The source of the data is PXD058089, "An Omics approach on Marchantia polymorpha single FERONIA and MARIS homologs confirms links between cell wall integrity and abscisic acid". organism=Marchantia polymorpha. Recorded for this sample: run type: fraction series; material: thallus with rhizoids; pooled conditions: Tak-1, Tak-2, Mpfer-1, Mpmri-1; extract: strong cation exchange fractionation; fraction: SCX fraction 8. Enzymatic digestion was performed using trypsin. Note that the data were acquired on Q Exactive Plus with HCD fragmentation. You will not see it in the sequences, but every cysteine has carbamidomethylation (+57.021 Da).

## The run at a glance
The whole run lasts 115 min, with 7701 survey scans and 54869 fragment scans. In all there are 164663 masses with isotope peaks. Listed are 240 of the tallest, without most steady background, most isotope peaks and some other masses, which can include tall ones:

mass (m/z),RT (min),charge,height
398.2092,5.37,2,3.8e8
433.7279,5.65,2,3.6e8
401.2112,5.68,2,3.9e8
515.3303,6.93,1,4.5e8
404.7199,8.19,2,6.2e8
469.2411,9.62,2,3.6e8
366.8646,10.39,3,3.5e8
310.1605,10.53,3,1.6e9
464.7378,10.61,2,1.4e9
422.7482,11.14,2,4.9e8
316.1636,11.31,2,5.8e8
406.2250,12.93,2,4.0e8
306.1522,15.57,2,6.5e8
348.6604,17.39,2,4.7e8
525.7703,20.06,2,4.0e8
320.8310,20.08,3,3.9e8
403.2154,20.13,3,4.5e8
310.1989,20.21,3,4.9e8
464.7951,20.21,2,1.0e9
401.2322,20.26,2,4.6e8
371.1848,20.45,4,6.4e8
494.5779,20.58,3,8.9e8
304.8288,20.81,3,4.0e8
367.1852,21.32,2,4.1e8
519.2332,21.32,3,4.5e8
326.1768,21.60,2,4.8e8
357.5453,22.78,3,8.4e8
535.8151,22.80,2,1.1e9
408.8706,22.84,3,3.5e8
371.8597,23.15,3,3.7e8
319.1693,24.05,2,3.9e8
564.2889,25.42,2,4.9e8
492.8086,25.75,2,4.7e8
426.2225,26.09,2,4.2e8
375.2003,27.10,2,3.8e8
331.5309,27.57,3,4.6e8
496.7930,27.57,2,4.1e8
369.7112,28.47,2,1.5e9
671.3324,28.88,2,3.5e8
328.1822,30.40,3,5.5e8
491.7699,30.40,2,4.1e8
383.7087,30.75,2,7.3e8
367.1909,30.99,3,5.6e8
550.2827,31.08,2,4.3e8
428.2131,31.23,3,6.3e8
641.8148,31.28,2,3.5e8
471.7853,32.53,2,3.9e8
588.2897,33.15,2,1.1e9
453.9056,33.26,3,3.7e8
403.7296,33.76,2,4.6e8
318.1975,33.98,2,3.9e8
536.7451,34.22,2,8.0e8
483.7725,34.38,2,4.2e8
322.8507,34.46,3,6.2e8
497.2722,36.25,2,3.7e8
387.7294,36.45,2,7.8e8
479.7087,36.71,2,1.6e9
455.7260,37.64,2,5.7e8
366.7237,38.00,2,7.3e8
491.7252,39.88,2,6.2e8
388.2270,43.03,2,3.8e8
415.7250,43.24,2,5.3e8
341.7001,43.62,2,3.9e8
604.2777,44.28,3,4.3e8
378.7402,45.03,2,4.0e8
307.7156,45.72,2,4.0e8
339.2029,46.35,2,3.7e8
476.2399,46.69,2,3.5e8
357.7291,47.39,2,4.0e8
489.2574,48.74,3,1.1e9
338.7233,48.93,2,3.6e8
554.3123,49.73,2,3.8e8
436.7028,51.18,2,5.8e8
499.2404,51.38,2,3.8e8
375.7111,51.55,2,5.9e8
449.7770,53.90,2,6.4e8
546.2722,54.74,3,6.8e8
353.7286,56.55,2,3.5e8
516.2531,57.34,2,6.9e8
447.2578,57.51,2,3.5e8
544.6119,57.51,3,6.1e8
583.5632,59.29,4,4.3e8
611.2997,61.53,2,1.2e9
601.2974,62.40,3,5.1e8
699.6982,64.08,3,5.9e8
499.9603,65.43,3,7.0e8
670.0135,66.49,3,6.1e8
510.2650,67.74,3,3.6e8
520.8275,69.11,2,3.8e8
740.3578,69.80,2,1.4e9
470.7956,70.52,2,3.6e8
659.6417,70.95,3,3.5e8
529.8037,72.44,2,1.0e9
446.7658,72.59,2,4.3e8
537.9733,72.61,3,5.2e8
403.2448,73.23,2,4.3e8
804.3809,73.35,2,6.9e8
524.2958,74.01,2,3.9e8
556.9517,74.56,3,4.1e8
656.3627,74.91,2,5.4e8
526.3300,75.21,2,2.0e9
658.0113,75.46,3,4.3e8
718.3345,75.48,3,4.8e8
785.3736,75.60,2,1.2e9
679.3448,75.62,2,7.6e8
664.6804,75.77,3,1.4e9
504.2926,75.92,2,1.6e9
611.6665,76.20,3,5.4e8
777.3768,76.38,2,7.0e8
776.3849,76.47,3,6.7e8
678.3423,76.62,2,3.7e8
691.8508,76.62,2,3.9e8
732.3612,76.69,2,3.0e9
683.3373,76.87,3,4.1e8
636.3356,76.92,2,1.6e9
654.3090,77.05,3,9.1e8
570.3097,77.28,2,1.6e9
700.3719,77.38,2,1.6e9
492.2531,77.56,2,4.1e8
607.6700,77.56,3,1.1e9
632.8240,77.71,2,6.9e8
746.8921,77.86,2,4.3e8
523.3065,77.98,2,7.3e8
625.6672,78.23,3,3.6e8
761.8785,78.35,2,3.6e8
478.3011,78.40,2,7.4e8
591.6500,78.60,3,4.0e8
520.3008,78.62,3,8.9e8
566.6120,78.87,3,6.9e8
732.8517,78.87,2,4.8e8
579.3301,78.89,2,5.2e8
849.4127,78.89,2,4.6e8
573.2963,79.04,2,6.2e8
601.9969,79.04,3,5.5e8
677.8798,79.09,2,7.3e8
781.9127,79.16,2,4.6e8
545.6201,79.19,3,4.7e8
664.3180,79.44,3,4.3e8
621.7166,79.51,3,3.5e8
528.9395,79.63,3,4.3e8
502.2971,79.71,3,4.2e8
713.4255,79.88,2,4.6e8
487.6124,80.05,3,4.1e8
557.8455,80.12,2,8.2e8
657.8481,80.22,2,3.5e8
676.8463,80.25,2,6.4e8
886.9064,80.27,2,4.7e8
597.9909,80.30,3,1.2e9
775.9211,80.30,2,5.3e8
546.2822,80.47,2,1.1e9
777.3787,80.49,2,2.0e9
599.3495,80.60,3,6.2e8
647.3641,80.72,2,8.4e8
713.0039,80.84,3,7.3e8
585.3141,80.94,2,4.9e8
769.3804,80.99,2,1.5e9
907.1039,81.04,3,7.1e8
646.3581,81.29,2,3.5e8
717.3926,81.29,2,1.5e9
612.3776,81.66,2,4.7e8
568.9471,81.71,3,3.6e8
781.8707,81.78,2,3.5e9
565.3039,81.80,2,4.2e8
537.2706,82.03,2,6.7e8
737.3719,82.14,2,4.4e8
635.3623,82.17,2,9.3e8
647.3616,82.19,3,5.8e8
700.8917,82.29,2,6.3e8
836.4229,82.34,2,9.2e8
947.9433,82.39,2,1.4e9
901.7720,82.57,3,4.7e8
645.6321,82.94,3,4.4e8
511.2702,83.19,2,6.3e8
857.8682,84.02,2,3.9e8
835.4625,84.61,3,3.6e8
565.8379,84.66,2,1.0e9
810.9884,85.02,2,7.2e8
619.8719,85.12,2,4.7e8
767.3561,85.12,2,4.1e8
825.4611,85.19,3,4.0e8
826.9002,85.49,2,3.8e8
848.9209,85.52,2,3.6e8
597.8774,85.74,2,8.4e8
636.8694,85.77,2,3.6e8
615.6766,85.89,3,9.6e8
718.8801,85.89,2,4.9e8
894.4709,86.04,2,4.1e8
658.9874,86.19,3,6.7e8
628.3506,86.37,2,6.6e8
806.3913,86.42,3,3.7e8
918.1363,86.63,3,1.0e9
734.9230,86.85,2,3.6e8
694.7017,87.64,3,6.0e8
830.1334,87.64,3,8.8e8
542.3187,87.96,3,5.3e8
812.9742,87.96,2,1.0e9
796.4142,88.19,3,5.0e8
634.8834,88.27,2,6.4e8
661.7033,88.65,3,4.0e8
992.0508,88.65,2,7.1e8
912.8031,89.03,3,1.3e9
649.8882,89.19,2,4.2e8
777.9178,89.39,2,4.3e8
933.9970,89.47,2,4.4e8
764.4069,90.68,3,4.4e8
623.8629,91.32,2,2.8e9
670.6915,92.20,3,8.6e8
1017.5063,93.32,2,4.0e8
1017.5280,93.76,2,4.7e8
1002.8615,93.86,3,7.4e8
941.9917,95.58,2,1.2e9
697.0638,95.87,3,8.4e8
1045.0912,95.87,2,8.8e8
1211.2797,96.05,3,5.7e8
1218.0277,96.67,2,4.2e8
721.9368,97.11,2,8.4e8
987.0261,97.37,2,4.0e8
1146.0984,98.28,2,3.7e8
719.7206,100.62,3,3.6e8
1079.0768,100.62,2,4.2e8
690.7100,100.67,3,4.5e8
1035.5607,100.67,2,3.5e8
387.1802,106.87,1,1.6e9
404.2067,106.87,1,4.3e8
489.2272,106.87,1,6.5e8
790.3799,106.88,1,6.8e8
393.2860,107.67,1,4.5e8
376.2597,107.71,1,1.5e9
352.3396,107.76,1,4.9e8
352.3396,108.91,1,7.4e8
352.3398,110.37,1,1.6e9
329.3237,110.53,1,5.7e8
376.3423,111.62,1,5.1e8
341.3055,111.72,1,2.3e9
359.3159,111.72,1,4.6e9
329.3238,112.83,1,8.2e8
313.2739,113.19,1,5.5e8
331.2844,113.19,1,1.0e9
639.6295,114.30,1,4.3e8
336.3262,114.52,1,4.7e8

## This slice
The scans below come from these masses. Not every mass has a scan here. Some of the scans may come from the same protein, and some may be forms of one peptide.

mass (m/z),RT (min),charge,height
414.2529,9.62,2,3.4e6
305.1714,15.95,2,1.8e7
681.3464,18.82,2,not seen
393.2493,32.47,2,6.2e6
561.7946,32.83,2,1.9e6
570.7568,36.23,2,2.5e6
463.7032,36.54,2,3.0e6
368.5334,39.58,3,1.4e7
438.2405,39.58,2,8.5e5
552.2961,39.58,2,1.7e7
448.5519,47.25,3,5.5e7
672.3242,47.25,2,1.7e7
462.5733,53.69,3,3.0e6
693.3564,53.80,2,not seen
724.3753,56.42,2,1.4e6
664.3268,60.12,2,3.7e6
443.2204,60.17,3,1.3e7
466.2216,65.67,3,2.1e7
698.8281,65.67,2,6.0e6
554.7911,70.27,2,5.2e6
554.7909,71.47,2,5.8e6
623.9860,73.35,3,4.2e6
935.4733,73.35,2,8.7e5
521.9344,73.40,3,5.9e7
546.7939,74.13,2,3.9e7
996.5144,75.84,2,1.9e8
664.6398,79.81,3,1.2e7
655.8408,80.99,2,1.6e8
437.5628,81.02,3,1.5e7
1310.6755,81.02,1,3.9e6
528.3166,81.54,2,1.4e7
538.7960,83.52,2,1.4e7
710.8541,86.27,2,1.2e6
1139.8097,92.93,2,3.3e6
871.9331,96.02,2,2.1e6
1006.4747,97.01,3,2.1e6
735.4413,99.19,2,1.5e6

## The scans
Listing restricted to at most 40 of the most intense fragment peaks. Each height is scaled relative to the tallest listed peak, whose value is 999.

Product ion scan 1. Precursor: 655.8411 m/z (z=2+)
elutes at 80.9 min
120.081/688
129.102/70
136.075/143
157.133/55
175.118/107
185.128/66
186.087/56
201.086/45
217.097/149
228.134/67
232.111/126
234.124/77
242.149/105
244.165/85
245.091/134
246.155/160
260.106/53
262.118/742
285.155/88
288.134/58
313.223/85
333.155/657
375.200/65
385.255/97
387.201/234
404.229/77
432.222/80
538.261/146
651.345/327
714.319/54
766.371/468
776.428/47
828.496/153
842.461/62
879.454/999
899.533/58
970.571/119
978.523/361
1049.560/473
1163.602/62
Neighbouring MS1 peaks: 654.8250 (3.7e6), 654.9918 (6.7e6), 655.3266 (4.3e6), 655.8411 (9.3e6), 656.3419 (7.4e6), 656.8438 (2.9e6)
Annotation: 175.118 [y1], 246.155 [y2], 375.200 [y3], 538.261 [y4], 651.345 [y5], 766.371 [y6], 879.454 [y7], 978.523 [y8], 1049.560 [y9], 1163.602 [y10], 262.118 [b2], 333.155 [b3], 432.222 [b4], 245.091 [b2-NH3], 234.124 [a2], 404.229 [a4], 186.087 [int(NA)], 201.086 [int(EA)], 285.155 [int(NAV)], 120.081 [imm F], 136.075 [imm Y]
Likeliest peptide: FNAVLDIYEAR
Confidence in the match: 99%

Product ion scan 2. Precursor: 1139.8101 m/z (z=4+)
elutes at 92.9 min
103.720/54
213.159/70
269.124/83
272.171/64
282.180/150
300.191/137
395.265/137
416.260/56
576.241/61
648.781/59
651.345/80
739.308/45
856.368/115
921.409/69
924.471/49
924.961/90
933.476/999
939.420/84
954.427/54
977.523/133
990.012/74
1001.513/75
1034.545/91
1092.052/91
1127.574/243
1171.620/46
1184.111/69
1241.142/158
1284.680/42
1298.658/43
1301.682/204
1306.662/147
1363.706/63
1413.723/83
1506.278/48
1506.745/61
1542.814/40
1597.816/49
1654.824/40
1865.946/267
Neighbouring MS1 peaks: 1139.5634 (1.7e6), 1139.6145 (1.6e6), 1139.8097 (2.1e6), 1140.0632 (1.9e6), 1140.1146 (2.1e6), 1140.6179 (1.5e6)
Annotation: none made
Likeliest peptide: not identified

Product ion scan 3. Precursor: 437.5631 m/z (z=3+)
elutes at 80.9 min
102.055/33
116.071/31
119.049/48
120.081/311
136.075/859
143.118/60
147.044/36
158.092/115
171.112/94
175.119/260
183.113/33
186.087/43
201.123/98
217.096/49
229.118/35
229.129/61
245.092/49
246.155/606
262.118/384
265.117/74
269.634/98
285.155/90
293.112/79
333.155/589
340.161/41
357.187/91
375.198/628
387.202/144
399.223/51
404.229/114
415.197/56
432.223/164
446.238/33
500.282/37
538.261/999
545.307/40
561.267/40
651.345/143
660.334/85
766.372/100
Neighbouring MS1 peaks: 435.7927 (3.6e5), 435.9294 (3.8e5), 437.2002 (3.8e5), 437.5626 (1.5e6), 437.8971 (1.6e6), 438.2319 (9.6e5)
Same neutral mass as scan 1, at another charge and at about the same time. Recurring here: that scan's b3, b4, y1, y2, y3, y4, y5 and y6.
Annotation: 175.119 [y1], 246.155 [y2], 375.198 [y3], 538.261 [y4], 269.634 [y4++], 651.345 [y5], 766.372 [y6], 262.118 [b2], 333.155 [b3], 432.223 [b4], 545.307 [b5], 660.334 [b6], 158.092 [y1-NH3], 229.129 [y2-NH3], 357.187 [y3-H2O], 245.092 [b2-NH3], 415.197 [b4-NH3], 404.229 [a4], 143.118 [int(AV-CO)], 171.112 [int(AV)], 186.087 [int(NA)], 201.123 [int(LD-CO)], 229.118 [int(LD)], 265.117 [int(YE-CO)], 285.155 [int(NAV)], 293.112 [int(YE)], 399.223 [int(AVLD)], 102.055 [imm E], 120.081 [imm F], 136.075 [imm Y]
Likeliest peptide: FNAVLDIYEAR
Confidence in the match: 99%

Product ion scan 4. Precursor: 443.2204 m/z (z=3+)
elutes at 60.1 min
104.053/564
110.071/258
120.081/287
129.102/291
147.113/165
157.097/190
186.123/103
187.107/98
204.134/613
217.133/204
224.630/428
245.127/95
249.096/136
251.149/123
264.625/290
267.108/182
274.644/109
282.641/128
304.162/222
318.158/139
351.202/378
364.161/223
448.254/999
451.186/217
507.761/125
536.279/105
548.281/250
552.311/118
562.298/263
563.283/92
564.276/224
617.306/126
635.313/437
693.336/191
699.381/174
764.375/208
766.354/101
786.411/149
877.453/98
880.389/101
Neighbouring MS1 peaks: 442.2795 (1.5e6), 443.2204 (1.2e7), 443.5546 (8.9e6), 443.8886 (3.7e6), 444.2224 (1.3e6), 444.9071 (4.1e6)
Annotation: 147.113 [y1], 204.134 [y2], 351.202 [y3], 448.254 [y4], 224.630 [y4++], 562.298 [y5], 693.336 [y6], 764.375 [y7], 877.453 [y8], 507.761 [y9++], 564.276 [b5], 282.641 [b5++], 635.313 [b6], 318.158 [b6++], 766.354 [b7], 880.389 [b8], 129.102 [y1-H2O], 186.123 [y2-H2O], 187.107 [y2-NH3], 617.306 [b6-H2O], 157.097 [a2], 536.279 [a5], 217.133 [int(PF-CO)], 245.127 [int(PF)], 249.096 [int(EH-H2O)], 251.149 [int(HL)], 267.108 [int(EH)], 364.161 [int(PEH)], 548.281 [int(PEHLA)], 104.053 [imm M], 110.071 [imm H], 120.081 [imm F]
Likeliest peptide: SPEHLAMNPFGK
Confidence in the match: 99%

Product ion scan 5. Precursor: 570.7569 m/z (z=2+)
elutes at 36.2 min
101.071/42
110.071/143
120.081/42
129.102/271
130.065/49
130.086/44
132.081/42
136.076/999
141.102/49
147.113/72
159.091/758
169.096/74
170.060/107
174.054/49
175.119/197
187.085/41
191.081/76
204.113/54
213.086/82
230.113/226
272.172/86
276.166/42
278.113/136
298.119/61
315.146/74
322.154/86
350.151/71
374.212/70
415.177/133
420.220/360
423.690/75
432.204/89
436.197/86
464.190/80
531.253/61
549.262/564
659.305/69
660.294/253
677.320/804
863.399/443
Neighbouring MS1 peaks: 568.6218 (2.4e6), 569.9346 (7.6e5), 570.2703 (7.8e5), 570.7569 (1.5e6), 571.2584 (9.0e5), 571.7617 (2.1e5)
Annotation: 175.119 [y1], 276.166 [y2], 420.220 [y4], 549.262 [y5], 677.320 [y6], 863.399 [y7], 432.204 [y7++], 278.113 [b3], 464.190 [b4], 531.253 [y5-H2O], 659.305 [y6-H2O], 660.294 [y6-NH3], 423.690 [y7-NH3++], 436.197 [a4], 315.146 [int(WQ)], 322.154 [int(YW-CO)], 350.151 [int(YW)], 101.071 [imm Q], 136.076 [imm Y], 159.091 [imm W]
Likeliest peptide: GGYWQEGSTR
Confidence in the match: 99%

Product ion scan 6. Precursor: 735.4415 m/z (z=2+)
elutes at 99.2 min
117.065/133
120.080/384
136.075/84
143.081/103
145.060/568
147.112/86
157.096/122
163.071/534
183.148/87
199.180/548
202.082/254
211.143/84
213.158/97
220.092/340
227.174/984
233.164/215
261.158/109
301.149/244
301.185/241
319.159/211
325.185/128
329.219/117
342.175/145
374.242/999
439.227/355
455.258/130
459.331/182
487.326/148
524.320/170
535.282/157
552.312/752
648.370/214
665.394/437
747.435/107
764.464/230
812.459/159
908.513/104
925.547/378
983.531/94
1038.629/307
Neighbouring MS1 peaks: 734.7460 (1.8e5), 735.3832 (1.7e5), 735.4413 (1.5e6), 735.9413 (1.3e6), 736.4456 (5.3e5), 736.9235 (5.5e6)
Annotation: 163.071 [y2], 220.092 [y3], 319.159 [y4], 227.174 [b2], 374.242 [b3], 487.326 [b4], 925.547 [b8], 1038.629 [b9], 145.060 [y2-H2O], 202.082 [y3-H2O], 301.149 [y4-H2O], 908.513 [b8-NH3], 199.180 [a2], 459.331 [a4], 157.096 [int(VG)], 183.148 [int(IP-CO)], 211.143 [int(IP)], 213.158 [int(IV)], 233.164 [int(IF-CO)], 261.158 [int(IF)], 325.185 [int(PIN)], 342.175 [int(INN)], 439.227 [int(PINN)], 455.258 [int(INNI)], 552.312 [int(PINNI)], 665.394 [int(PINNII)], 120.080 [imm F]
Likeliest peptide: LIFIPINNIIVGSG
Confidence in the match: 99%

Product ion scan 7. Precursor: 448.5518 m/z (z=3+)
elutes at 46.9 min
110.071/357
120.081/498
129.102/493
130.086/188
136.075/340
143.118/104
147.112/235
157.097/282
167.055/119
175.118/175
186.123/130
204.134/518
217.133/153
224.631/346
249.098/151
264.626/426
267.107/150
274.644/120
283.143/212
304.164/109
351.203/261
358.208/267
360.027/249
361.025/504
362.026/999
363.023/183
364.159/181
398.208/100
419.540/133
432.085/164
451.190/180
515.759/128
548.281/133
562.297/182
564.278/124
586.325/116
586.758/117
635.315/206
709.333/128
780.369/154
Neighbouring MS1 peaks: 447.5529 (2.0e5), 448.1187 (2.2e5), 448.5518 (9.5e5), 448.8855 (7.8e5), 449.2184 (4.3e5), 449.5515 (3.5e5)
Compared with scan 4, this peptide measures about 15.99 Da heavier. Shared peaks include scan 4's b5, b6, y1, y2, y3, y4++ and y5. Moved by the same mass, divided by the ion's charge: scan 4's y6 to 709.333, y7 to 780.369, y9++ to 515.759.
Annotation: 147.112 [y1], 204.134 [y2], 351.203 [y3], 224.631 [y4++], 562.297 [y5], 709.333 [y6], 780.369 [y7], 515.759 [y9++], 419.540 [y11+++], 451.190 [b4], 564.278 [b5], 635.315 [b6], 129.102 [y1-H2O], 130.086 [y1-NH3], 186.123 [y2-H2O], 157.097 [a2], 364.159 [int(PEH)], 548.281 [int(PEHLA)], 110.071 [imm H], 120.081 [imm F]
Likeliest peptide: SPEHLAM[Oxidation]NPFGK
Confidence in the match: 99%

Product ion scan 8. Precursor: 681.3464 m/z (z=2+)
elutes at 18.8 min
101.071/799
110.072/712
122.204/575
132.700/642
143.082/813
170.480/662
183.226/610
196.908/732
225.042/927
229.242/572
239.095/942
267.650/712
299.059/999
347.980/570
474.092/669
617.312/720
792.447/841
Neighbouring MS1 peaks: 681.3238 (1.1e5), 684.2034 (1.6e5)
Annotation: none made
Likeliest peptide: unknown

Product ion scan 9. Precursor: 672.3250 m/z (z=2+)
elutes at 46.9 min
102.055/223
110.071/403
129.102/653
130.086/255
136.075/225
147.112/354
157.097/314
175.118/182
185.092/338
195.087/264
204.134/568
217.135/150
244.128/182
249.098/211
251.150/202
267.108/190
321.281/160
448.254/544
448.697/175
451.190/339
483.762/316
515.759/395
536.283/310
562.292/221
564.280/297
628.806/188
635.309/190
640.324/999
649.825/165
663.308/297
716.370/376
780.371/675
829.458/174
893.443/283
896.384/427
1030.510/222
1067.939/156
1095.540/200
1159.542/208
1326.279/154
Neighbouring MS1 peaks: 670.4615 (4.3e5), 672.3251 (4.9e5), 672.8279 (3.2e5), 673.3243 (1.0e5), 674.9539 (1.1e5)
The same neutral mass as scan 7, at another charge and at about the same time. Shared peaks include scan 7's b4, b5, b6, y1, y2, y5, y7 and y9++.
Annotation: 147.112 [y1], 204.134 [y2], 448.254 [y4], 562.292 [y5], 780.371 [y7], 893.443 [y8], 1030.510 [y9], 515.759 [y9++], 1159.542 [y10], 628.806 [y11++], 185.092 [b2], 451.190 [b4], 564.280 [b5], 635.309 [b6], 896.384 [b8], 448.697 [b8++], 129.102 [y1-H2O], 130.086 [y1-NH3], 716.370 [y7-CH4SO], 829.458 [y8-CH4SO], 483.762 [y9-CH4SO++], 157.097 [a2], 536.283 [a5], 640.324 [precursor-CH4SO++], 663.308 [precursor-H2O++], 249.098 [int(EH-H2O)], 251.150 [int(HL)], 267.108 [int(EH)], 102.055 [imm E], 110.071 [imm H]
Likeliest peptide: SPEHLAM[Oxidation]NPFGK
Confidence in the match: 99%

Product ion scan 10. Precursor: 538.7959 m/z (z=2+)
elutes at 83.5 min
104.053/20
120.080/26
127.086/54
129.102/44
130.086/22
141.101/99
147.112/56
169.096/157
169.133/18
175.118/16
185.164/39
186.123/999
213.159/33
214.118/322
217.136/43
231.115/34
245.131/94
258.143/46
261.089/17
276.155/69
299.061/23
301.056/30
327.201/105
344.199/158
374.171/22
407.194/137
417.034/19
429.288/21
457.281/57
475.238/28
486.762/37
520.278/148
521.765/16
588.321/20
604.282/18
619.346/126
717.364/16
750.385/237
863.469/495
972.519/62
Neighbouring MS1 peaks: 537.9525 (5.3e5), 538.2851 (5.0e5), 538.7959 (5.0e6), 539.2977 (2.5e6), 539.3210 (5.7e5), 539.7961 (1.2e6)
Annotation: 147.112 [y1], 276.155 [y2], 407.194 [y3], 520.278 [y4], 619.346 [y5], 750.385 [y6], 863.469 [y7], 214.118 [b2], 327.201 [b3], 129.102 [y1-H2O], 130.086 [y1-NH3], 258.143 [y2-H2O], 186.123 [a2], 185.164 [int(VL-CO)], 213.159 [int(VL)], 217.136 [int(LM-CO)], 231.115 [int(MV)], 245.131 [int(LM)], 261.089 [int(ME)], 344.199 [int(VLM)], 374.171 [int(LME)], 457.281 [int(LMVL)], 475.238 [int(MVLM)], 104.053 [imm M]
Likeliest peptide: NVLMVLMEK
Confidence in the match: 99%

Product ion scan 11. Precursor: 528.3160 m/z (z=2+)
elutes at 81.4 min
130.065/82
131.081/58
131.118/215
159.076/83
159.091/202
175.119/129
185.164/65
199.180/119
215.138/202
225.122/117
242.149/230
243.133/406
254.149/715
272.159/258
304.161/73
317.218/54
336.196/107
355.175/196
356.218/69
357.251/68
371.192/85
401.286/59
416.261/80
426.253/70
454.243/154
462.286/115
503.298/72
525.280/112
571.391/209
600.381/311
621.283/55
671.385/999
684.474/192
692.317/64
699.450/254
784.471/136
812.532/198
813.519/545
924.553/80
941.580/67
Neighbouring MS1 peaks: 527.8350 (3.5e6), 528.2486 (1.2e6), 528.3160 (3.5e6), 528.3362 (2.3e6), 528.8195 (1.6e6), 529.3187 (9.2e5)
Annotation: 317.218 [y3], 503.298 [y4], 671.385 [y6], 336.196 [y6++], 784.471 [y7], 159.076 [b2], 272.159 [b3], 254.149 [b3-H2O], 131.081 [a2], 355.175 [int(PAW)], 454.243 [int(PAWV)], 525.280 [int(PAWVA)], 159.091 [imm W]
Likeliest peptide: ASLIPAWVAK
Confidence in the match: 99%

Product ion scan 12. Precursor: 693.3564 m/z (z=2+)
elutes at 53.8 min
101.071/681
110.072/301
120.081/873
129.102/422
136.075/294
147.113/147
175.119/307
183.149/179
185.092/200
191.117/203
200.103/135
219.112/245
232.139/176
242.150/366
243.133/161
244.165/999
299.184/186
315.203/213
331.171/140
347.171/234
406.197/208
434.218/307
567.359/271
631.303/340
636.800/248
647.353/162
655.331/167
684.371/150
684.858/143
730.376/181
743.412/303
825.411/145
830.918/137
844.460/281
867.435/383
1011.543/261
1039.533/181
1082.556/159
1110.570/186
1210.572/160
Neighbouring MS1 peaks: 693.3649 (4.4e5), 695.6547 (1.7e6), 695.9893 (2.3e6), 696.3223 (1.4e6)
Annotation: 175.119 [y1], 631.303 [y5], 730.376 [y6], 867.435 [y7], 434.218 [y7++], 243.133 [b2], 406.197 [b3], 1082.556 [b9], 110.072 [imm H], 136.075 [imm Y]
Likeliest peptide: IEYLHVTPEER
Confidence in the match: 99%

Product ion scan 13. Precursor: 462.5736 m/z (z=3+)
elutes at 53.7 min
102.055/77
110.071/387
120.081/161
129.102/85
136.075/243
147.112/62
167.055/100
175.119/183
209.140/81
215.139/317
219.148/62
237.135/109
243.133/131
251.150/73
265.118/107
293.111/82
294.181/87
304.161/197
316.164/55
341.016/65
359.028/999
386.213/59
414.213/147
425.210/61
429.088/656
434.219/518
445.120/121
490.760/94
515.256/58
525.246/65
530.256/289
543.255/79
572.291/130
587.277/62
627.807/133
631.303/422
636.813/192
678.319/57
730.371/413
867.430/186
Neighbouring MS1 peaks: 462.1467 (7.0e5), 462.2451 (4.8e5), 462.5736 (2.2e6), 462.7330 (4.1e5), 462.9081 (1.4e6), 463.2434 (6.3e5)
Same neutral mass as scan 12, in a different charge state and at about the same time. Shared peaks include that scan's b2, y1, y5, y6, y7 and y7++.
Annotation: 175.119 [y1], 304.161 [y2], 530.256 [y4], 631.303 [y5], 730.371 [y6], 867.430 [y7], 434.219 [y7++], 490.760 [y8++], 572.291 [y9++], 636.813 [y10++], 243.133 [b2], 425.210 [y7-H2O++], 627.807 [y10-H2O++], 215.139 [a2], 209.140 [int(HV-CO)], 237.135 [int(HV)], 251.150 [int(LH)], 265.118 [int(EY-CO)], 293.111 [int(EY)], 414.213 [int(YLH)], 543.255 [int(EYLH)], 102.055 [imm E], 110.071 [imm H], 136.075 [imm Y]
Likeliest peptide: IEYLHVTPEER
Confidence in the match: 99%

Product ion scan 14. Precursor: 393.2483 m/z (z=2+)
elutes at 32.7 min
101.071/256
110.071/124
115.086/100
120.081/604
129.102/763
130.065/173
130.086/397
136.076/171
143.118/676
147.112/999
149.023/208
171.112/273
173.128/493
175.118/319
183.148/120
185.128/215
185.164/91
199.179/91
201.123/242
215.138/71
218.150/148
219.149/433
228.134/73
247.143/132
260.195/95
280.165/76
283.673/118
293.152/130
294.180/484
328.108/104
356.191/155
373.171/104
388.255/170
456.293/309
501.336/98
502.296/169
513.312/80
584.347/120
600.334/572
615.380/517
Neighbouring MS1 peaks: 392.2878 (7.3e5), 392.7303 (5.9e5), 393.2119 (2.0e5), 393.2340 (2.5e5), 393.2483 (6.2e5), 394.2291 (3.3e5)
Annotation: 147.112 [y1], 260.195 [y2], 388.255 [y3], 502.296 [y4], 615.380 [y5], 171.112 [b2], 129.102 [y1-H2O], 130.086 [y1-NH3], 143.118 [a2], 356.191 [int(INQ)], 101.071 [imm Q]
Likeliest peptide: AVINQLK
Confidence in the match: 90%

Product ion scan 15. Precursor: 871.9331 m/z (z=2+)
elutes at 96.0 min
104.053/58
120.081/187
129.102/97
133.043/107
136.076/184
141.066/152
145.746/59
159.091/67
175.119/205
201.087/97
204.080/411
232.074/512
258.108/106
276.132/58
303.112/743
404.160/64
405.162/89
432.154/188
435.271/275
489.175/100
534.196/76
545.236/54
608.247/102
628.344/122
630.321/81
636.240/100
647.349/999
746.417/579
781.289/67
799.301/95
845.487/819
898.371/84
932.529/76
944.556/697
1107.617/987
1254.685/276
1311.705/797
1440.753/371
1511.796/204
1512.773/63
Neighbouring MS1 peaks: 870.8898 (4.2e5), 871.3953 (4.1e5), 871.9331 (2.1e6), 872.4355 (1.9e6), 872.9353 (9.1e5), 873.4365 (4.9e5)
Annotation: 175.119 [y1], 435.271 [y3], 647.349 [y5], 746.417 [y6], 845.487 [y7], 944.556 [y8], 1107.617 [y9], 1254.685 [y10], 1311.705 [y11], 1440.753 [y12], 1511.796 [y13], 232.074 [b2], 303.112 [b3], 432.154 [b4], 489.175 [b5], 636.240 [b6], 799.301 [b7], 898.371 [b8], 630.321 [y5-NH3], 781.289 [b7-H2O], 133.043 [a1], 204.080 [a2], 404.160 [a4], 608.247 [a6], 201.087 [int(AE)], 258.108 [int(AEG)], 120.081 [imm F], 136.076 [imm Y]
Likeliest peptide: CAAEGFYVVVPDLFR
Confidence in the match: 99%

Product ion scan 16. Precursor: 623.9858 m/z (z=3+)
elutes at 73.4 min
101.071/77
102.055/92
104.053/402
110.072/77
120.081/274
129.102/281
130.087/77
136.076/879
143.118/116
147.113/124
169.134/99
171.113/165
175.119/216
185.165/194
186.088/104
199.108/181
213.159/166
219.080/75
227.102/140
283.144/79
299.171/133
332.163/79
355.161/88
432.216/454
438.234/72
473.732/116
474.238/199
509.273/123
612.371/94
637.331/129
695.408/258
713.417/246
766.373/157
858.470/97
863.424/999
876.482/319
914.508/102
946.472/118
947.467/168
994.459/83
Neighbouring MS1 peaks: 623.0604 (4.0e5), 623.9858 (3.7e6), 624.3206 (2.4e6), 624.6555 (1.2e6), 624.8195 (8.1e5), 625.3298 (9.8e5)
Annotation: 147.113 [y1], 438.234 [y4], 509.273 [y5], 637.331 [y6], 766.373 [y7], 863.424 [y8], 432.216 [y8++], 994.459 [y9], 612.371 [b6], 713.417 [b7], 876.482 [b8], 129.102 [y1-H2O], 130.087 [y1-NH3], 695.408 [b7-H2O], 858.470 [b8-H2O], 143.118 [int(AV-CO)], 171.113 [int(AV)], 185.165 [int(VL-CO)], 199.108 [int(PE-CO)], 213.159 [int(VL)], 227.102 [int(PE)], 355.161 [int(PEQ)], 101.071 [imm Q], 102.055 [imm E], 104.053 [imm M], 120.081 [imm F], 136.076 [imm Y]
Likeliest peptide: KEAVLATYMPEQAGSFK
Confidence in the match: 99%

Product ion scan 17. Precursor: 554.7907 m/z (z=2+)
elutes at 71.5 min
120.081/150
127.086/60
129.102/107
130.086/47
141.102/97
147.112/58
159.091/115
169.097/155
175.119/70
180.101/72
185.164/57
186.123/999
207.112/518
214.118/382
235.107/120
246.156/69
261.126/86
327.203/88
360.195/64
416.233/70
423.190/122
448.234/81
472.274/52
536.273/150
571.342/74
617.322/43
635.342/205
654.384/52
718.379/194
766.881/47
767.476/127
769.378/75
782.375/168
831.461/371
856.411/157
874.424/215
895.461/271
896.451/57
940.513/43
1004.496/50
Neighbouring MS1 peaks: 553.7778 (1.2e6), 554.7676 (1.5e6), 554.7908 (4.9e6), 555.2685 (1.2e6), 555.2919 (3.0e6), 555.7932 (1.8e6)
Relative to scan 10, this peptide measures about 31.99 Da heavier. The peaks in common include scan 10's b2, b3 and y1. Shifted by that mass: that scan's y6 to 782.375, y7 to 895.461.
Annotation: 147.112 [y1], 423.190 [y3], 536.273 [y4], 635.342 [y5], 782.375 [y6], 895.461 [y7], 448.234 [y7++], 214.118 [b2], 327.203 [b3], 129.102 [y1-H2O], 130.086 [y1-NH3], 472.274 [y4-CH4SO], 571.342 [y5-CH4SO], 718.379 [y6-CH4SO], 831.461 [y7-CH4SO], 416.233 [y7-CH4SO++], 186.123 [a2], 261.126 [int(LM[Oxidation])], 360.195 [int(VLM[Oxidation])]
Likeliest peptide: NVLM[Oxidation]VLM[Oxidation]EK
Confidence in the match: 99%

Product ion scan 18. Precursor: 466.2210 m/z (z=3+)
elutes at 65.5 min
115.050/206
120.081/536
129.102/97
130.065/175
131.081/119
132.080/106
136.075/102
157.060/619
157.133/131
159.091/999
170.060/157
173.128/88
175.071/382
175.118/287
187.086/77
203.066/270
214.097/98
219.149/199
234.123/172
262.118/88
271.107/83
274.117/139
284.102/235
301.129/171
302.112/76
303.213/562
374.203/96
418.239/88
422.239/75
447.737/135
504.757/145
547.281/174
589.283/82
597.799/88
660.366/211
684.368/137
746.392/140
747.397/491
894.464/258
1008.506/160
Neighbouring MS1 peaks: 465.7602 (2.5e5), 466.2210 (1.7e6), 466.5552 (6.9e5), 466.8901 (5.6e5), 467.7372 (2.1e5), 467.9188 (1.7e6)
Annotation: 175.118 [y1], 303.213 [y2], 418.239 [y3], 547.281 [y4], 660.366 [y5], 747.397 [y6], 374.203 [y6++], 894.464 [y7], 447.737 [y7++], 1008.506 [y8], 504.757 [y8++], 597.799 [y9++], 203.066 [b2], 589.283 [y9-NH3++], 175.071 [a2], 234.123 [int(NF-CO)], 262.118 [int(NF)], 274.117 [int(DW-CO)], 301.129 [int(WN)], 302.112 [int(DW)], 120.081 [imm F], 159.091 [imm W]
Likeliest peptide: SDWNFSLEDKR
Confidence in the match: 99%

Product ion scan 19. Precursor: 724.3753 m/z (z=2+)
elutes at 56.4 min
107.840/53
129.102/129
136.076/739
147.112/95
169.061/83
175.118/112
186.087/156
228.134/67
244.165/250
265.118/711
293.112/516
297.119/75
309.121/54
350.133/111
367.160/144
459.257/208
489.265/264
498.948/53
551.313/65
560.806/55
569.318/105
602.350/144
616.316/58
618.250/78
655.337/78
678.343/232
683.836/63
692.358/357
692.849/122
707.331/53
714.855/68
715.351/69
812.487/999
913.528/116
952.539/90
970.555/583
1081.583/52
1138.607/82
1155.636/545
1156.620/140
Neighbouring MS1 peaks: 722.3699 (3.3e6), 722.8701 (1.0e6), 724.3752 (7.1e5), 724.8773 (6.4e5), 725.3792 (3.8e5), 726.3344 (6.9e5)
Annotation: 147.112 [y1], 244.165 [y2], 489.265 [y5], 602.350 [y6], 812.487 [y8], 913.528 [y9], 970.555 [y10], 1155.636 [y12], 293.112 [b2], 350.133 [b3], 129.102 [y1-H2O], 952.539 [y10-H2O], 1081.583 [y11-NH3], 1138.607 [y12-NH3], 569.318 [y12-H2O++], 618.250 [b6-H2O], 265.118 [a2], 186.087 [int(GQ)], 136.076 [imm Y]
Likeliest peptide: YEGQGTPLLGSTPK
Confidence in the match: 99%

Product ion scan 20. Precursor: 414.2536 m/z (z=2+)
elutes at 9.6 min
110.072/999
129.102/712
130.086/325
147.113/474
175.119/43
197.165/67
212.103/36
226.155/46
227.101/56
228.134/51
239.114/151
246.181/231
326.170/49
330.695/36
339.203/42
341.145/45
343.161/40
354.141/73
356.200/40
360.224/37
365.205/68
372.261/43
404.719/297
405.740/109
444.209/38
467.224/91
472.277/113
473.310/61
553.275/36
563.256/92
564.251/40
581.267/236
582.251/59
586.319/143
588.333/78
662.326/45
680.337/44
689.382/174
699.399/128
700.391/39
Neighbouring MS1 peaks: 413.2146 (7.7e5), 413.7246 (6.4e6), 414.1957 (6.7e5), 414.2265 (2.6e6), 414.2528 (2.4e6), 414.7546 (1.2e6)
Annotation: 147.113 [y1], 246.181 [y2], 472.277 [y4], 586.319 [y5], 699.399 [y6], 129.102 [y1-H2O], 130.086 [y1-NH3], 339.203 [b3-NH3], 405.740 [precursor-NH3++], 326.170 [int(PEV)], 341.145 [int(NPE)]
Likeliest peptide: KINPEVK
Confidence in the match: 99%
Likely co-fragmented peptide: HTDLNVK/2 at m/z 413.72, with 239.114 [b2], 354.141 [b3], 360.224 [y3], 467.224 [b4], 473.310 [y4], 581.267 [b5], 588.333 [y5], 680.337 [b6], 689.382 [y6]

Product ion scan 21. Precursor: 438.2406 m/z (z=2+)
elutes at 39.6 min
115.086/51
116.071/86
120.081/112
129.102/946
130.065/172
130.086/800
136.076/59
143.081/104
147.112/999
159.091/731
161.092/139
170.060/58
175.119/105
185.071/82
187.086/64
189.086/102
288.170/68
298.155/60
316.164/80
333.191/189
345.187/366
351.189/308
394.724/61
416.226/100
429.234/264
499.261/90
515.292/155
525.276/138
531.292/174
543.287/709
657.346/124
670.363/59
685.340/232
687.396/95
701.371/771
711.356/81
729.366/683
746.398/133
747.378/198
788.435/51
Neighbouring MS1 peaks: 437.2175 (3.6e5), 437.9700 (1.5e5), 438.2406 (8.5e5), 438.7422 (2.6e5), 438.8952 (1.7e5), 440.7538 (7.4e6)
Annotation: 147.112 [y1], 333.191 [y2], 531.292 [y4], 687.396 [y5], 788.435 [y6], 394.724 [y6++], 189.086 [b2], 345.187 [b3], 543.287 [b5], 729.366 [b6], 129.102 [y1-H2O], 130.086 [y1-NH3], 316.164 [y2-NH3], 416.226 [y3-H2O], 670.363 [y5-NH3], 525.276 [b5-H2O], 711.356 [b6-H2O], 161.092 [a2], 515.292 [a5], 701.371 [a6], 429.234 [precursor-H2O++], 159.091 [imm W]
Likeliest peptide: STRPTWK
Confidence in the match: 98%

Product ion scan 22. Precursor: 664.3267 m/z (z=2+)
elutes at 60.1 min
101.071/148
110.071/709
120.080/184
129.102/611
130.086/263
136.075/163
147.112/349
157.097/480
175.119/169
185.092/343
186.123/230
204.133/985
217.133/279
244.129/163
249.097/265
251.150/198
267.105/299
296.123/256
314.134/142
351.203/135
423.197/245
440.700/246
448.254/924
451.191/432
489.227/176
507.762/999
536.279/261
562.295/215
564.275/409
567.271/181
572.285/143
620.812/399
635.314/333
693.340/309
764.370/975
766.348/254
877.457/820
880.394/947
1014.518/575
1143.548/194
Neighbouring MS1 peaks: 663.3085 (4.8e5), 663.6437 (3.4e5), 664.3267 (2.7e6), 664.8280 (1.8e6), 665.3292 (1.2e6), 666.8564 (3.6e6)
Same neutral mass as scan 4, in a different charge state and at about the same time. Shared peaks include scan 4's y2, y3, y4, y5, y6, y7, y8 and y9++.
Annotation: 147.112 [y1], 204.133 [y2], 351.203 [y3], 448.254 [y4], 562.295 [y5], 693.340 [y6], 764.370 [y7], 877.457 [y8], 1014.518 [y9], 507.762 [y9++], 1143.548 [y10], 572.285 [y10++], 620.812 [y11++], 185.092 [b2], 314.134 [b3], 451.191 [b4], 564.275 [b5], 635.314 [b6], 766.348 [b7], 880.394 [b8], 440.700 [b8++], 489.227 [b9++], 129.102 [y1-H2O], 130.086 [y1-NH3], 186.123 [y2-H2O], 296.123 [b3-H2O], 157.097 [a2], 423.197 [a4], 536.279 [a5], 249.097 [int(EH-H2O)], 251.150 [int(HL)], 267.105 [int(EH)], 110.071 [imm H], 120.080 [imm F]
Likeliest peptide: SPEHLAMNPFGK
Confidence in the match: 99%

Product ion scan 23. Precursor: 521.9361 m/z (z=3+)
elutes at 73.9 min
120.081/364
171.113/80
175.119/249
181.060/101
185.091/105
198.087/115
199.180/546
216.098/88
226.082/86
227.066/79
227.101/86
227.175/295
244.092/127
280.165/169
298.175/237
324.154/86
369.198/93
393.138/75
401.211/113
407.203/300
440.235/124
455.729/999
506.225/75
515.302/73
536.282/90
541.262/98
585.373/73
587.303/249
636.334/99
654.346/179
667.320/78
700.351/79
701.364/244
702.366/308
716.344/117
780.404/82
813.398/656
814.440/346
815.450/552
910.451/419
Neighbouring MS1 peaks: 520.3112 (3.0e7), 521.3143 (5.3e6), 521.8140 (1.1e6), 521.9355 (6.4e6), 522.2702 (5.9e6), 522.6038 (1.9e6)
Annotation: 175.119 [y1], 369.198 [y3], 440.235 [y4], 587.303 [y5], 716.344 [y6], 813.398 [y7], 407.203 [y7++], 910.451 [y8], 455.729 [y8++], 244.092 [b2], 541.262 [b5], 654.346 [b6], 226.082 [b2-H2O], 227.066 [b2-NH3], 636.334 [b6-H2O], 216.098 [a2], 185.091 [int(PS)], 199.180 [int(LL-CO)], 227.101 [int(PE)], 227.175 [int(LL)], 280.165 [int(PSL-H2O)], 298.175 [int(PSL)], 324.154 [int(PPE)], 120.081 [imm F]
Likeliest peptide: QDPSLLPPEFAGHR
Confidence in the match: 99%

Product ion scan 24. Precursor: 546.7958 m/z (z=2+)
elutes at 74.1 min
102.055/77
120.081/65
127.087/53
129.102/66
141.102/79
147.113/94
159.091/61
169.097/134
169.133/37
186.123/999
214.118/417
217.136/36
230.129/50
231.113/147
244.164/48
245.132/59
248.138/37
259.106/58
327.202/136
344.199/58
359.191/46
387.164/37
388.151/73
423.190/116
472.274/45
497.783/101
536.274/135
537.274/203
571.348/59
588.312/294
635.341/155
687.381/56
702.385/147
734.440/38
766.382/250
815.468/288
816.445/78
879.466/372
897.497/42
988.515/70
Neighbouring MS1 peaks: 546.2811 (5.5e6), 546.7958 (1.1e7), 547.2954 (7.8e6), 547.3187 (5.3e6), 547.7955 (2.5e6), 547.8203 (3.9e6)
Relative to scan 17, the neutral mass is about 15.99 Da lighter. Recurring here: scan 17's b2, b3, y1, y3, y4 and y5. Shifted by that mass: scan 17's y6 to 766.382, y7 to 879.466.
Annotation: 147.113 [y1], 423.190 [y3], 536.274 [y4], 635.341 [y5], 766.382 [y6], 879.466 [y7], 214.118 [b2], 327.202 [b3], 129.102 [y1-H2O], 359.191 [y3-CH4SO], 472.274 [y4-CH4SO], 571.348 [y5-CH4SO], 702.385 [y6-CH4SO], 815.468 [y7-CH4SO], 186.123 [a2], 217.136 [int(LM-CO)], 245.132 [int(LM)], 344.199 [int(VLM)], 102.055 [imm E]
Likeliest peptide: NVLMVLM[Oxidation]EK
Confidence in the match: 99%

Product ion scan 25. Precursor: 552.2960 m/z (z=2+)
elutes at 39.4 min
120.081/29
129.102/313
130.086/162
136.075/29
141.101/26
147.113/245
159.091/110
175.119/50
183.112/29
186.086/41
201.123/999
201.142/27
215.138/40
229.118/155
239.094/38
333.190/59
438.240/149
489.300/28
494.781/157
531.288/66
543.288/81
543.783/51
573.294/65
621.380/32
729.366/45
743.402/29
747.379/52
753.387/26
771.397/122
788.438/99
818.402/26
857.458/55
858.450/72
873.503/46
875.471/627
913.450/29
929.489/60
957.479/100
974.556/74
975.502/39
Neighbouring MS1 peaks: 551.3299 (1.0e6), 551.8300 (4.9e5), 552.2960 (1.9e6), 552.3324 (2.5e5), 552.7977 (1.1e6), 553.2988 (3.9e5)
Against scan 21, this peptide measures about 228.11 Da heavier. The two peak together, so the shorter may have broken off the longer in the ion source. Recurring here: scan 21's y1, y2, y4 and y6. Shifted by that mass: scan 21's b3 to 573.294 (b5 here), b5 to 771.397 (b7 here), b6 to 957.479 (b8 here).
Annotation: 147.113 [y1], 333.190 [y2], 531.288 [y4], 788.438 [y6], 875.471 [y7], 438.240 [y7++], 494.781 [y8++], 229.118 [b2], 573.294 [b5], 771.397 [b7], 957.479 [b8], 129.102 [y1-H2O], 130.086 [y1-NH3], 857.458 [y7-H2O], 858.450 [y7-NH3], 753.387 [b7-H2O], 201.123 [a2], 743.402 [a7], 543.288 [precursor-H2O++], 543.783 [precursor-NH3++], 159.091 [imm W]
Likeliest peptide: DISTRPTWK
Confidence in the match: 99%

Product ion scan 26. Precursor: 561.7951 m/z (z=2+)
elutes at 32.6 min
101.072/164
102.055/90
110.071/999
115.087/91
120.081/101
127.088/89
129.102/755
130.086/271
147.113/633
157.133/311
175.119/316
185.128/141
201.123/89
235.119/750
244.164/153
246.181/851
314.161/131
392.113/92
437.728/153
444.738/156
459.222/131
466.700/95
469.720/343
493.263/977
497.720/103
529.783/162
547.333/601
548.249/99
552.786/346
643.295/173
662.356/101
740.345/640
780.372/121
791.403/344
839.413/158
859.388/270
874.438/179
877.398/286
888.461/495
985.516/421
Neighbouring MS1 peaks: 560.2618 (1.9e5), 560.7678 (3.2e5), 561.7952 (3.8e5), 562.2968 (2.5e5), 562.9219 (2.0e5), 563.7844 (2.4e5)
Annotation: 147.113 [y1], 246.181 [y2], 791.403 [y7], 888.461 [y8], 444.738 [y8++], 985.516 [y9], 493.263 [y9++], 235.119 [b2], 548.249 [b5], 877.398 [b8], 129.102 [y1-H2O], 130.086 [y1-NH3], 314.161 [b3-H2O], 859.388 [b8-H2O], 552.786 [precursor-H2O++], 643.295 [int(PTDLTD)], 110.071 [imm H]
Likeliest peptide: HPPTDLTDVK
Confidence in the match: 99%

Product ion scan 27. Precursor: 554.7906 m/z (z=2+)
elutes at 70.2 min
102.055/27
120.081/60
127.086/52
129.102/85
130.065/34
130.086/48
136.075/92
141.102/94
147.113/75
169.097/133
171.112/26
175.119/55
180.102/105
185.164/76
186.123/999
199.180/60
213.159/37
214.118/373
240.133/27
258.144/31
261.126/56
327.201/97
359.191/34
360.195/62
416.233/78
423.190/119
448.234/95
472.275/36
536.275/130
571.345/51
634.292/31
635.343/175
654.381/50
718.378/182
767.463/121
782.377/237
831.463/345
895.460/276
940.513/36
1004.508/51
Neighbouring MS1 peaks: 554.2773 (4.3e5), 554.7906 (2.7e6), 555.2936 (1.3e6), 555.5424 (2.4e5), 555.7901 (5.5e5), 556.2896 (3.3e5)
Same precursor as scan 17. The peaks in common include that scan's b3, y1, y3, y4, y5, y6, y7 and y7++.
Annotation: 147.113 [y1], 423.190 [y3], 536.275 [y4], 635.343 [y5], 782.377 [y6], 895.460 [y7], 448.234 [y7++], 214.118 [b2], 327.201 [b3], 129.102 [y1-H2O], 130.086 [y1-NH3], 258.144 [y2-H2O], 359.191 [y3-CH4SO], 472.275 [y4-CH4SO], 571.345 [y5-CH4SO], 718.378 [y6-CH4SO], 831.463 [y7-CH4SO], 416.233 [y7-CH4SO++], 186.123 [a2], 185.164 [int(VL-CO)], 213.159 [int(VL)], 261.126 [int(LM[Oxidation])], 360.195 [int(VLM[Oxidation])], 102.055 [imm E]
Likeliest peptide: NVLM[Oxidation]VLM[Oxidation]EK
Confidence in the match: 99%

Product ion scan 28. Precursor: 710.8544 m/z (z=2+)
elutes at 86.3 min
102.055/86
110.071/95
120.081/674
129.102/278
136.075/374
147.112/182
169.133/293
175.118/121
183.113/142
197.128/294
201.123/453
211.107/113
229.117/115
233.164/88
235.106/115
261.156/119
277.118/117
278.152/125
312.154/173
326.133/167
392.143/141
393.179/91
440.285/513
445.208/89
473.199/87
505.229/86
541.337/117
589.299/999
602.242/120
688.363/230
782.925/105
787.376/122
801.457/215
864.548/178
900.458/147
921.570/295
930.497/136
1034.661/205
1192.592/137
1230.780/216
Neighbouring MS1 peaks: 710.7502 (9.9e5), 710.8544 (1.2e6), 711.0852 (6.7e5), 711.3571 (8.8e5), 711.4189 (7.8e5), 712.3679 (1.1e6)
Annotation: 147.112 [y1], 278.152 [y2], 393.179 [y3], 589.299 [y5], 688.363 [y6], 801.457 [y7], 930.497 [y8], 1192.592 [y10], 229.117 [b2], 129.102 [y1-H2O], 211.107 [b2-H2O], 326.133 [b3-H2O], 473.199 [b4-H2O], 602.242 [b5-H2O], 102.055 [a1], 201.123 [a2], 169.133 [int(VP-CO)], 197.128 [int(VP)], 277.118 [int(FE)], 312.154 [int(PVD)], 392.143 [int(DFE)], 505.229 [int(DFEL)], 120.081 [imm F]
Likeliest peptide: EVDFELVPVDMK
Confidence in the match: 99%

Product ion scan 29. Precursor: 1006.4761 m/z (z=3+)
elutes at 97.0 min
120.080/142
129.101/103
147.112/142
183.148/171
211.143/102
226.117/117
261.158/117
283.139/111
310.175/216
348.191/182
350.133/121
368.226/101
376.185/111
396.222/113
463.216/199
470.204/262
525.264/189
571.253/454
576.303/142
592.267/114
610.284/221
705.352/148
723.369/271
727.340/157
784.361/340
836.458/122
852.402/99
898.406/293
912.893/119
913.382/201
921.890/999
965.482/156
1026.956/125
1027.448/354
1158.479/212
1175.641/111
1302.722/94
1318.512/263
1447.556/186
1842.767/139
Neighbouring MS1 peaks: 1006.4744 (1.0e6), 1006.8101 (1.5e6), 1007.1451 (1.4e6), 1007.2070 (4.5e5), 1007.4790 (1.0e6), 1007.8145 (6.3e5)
Annotation: 147.112 [y1], 310.175 [y2], 470.204 [y3], 571.253 [y4], 727.340 [y6], 784.361 [y7], 898.406 [y8], 1027.448 [y9], 1158.479 [y10], 1318.512 [y11], 1447.556 [y12], 1842.767 [y17], 921.890 [y17++], 1026.956 [y19++], 261.158 [b2], 376.185 [b3], 463.216 [b4], 610.284 [b5], 723.369 [b6], 836.458 [b7], 129.101 [y1-H2O], 912.893 [y17-H2O++], 913.382 [y17-NH3++], 705.352 [b6-H2O], 348.191 [a3], 183.148 [int(PI-CO)], 211.143 [int(PI)], 226.117 [int(PAG)], 283.139 [int(PAGG)], 350.133 [int(FDS)], 396.222 [int(PAGGL)], 525.264 [int(PAGGLE)], 120.080 [imm F]
Likeliest peptide: LFDSFIIEPIPAGGLECMENGGVTCYK
Confidence in the match: 99%

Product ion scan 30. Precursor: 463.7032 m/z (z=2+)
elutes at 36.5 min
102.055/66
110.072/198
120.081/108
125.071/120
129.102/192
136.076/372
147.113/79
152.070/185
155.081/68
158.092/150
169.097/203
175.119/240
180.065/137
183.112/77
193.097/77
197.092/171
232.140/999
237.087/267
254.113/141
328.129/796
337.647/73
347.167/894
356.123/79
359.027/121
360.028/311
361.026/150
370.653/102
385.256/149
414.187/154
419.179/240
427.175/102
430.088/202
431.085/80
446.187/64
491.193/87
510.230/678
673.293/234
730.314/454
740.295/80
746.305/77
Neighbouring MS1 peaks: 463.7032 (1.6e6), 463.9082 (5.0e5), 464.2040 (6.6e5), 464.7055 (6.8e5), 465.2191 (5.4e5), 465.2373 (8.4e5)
Annotation: none made
Likeliest peptide: no peptide assigned

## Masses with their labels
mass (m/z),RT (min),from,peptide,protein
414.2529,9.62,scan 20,KINPEVK,GH18 domain-containing protein (A0A176W6G0)
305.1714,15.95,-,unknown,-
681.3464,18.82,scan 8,unknown,-
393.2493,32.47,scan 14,AVINQLK,Dienelactone hydrolase domain-containing protein (A0A176WIF6)
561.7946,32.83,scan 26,HPPTDLTDVK,Dienelactone hydrolase domain-containing protein (A0A176WIF6)
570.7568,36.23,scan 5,GGYWQEGSTR,GH18 domain-containing protein (A0A176W6G0)
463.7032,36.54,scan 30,unknown,-
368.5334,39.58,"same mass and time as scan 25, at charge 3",DISTRPTWK,glutathione transferase (A0A176WQR5)
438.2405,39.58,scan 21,STRPTWK,glutathione transferase (A0A176WQR5)
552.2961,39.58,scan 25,DISTRPTWK,glutathione transferase (A0A176WQR5)
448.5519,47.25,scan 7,SPEHLAM[Oxidation]NPFGK,glutathione transferase (A0A176WQR5)
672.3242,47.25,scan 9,SPEHLAM[Oxidation]NPFGK,glutathione transferase (A0A176WQR5)
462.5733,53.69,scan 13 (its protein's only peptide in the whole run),IEYLHVTPEER,Chloride channel protein (A0AAF6B4L8) (rests on one peptide)
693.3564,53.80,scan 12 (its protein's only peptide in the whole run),IEYLHVTPEER,Chloride channel protein (A0AAF6B4L8) (rests on one peptide)
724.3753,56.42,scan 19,YEGQGTPLLGSTPK,glutathione transferase (A0A176WQR5)
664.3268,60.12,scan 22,SPEHLAMNPFGK,glutathione transferase (A0A176WQR5)
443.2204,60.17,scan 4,SPEHLAMNPFGK,glutathione transferase (A0A176WQR5)
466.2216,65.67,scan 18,SDWNFSLEDKR,Uncharacterized protein (A0A176WK62)
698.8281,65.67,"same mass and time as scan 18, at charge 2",SDWNFSLEDKR,Uncharacterized protein (A0A176WK62)
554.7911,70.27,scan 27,NVLM[Oxidation]VLM[Oxidation]EK,glutathione transferase (A0A176WQR5)
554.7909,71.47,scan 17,NVLM[Oxidation]VLM[Oxidation]EK,glutathione transferase (A0A176WQR5)
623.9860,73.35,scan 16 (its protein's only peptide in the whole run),KEAVLATYMPEQAGSFK,Threonine dehydratase (A0A176WMA9) (rests on one peptide)
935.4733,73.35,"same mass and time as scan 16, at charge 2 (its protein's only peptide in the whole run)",KEAVLATYMPEQAGSFK,Threonine dehydratase (A0A176WMA9) (rests on one peptide)
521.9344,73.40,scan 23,QDPSLLPPEFAGHR,Uncharacterized protein (A0A176WK62)
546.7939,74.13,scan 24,NVLMVLM[Oxidation]EK,glutathione transferase (A0A176WQR5)
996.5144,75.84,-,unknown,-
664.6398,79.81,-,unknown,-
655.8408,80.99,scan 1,FNAVLDIYEAR,glutathione transferase (A0A176WQR5)
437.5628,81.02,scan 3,FNAVLDIYEAR,glutathione transferase (A0A176WQR5)
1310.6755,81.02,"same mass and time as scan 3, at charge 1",FNAVLDIYEAR,glutathione transferase (A0A176WQR5)
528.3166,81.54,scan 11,ASLIPAWVAK,Dienelactone hydrolase domain-containing protein (A0A176WIF6)
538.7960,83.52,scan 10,NVLMVLMEK,glutathione transferase (A0A176WQR5)
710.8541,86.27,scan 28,EVDFELVPVDMK,glutathione transferase (A0A176WQR5)
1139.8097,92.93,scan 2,unknown,-
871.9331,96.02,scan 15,CAAEGFYVVVPDLFR,Dienelactone hydrolase domain-containing protein (A0A176WIF6)
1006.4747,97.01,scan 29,LFDSFIIEPIPAGGLECMENGGVTCYK,Uncharacterized protein (A0A176WK62)
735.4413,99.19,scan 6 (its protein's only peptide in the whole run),LIFIPINNIIVGSG,Protein transport protein Sec61 subunit gamma (A0AAF6AW13) (rests on one peptide)

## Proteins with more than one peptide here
- Scans 1, 3, 4, 7, 9, 10, 17, 19, 21, 22, 24, 25, 27 and 28: 7 peptides of glutathione transferase (AXG93_2587s1640, A0A176WQR5). These scans cover residues 96-116, 122-133, 276-289, 339-349 and 397-405 of its 412 residues.
- Scans 5 and 20: 2 peptides of GH18 domain-containing protein (AXG93_1617s1040, A0A176W6G0). These scans cover residues 24-33 and 79-85 of its 360 residues.
- Scans 11, 14, 15 and 26: 4 peptides of Dienelactone hydrolase domain-containing protein (AXG93_2278s1660, A0A176WIF6). These scans cover residues 63-77 and 90-116 of its 257 residues.
- Scans 18, 23 and 29: 3 peptides of Uncharacterized protein (AXG93_2685s1030, A0A176WK62). These scans cover residues 116-142, 155-168 and 204-214 of its 868 residues.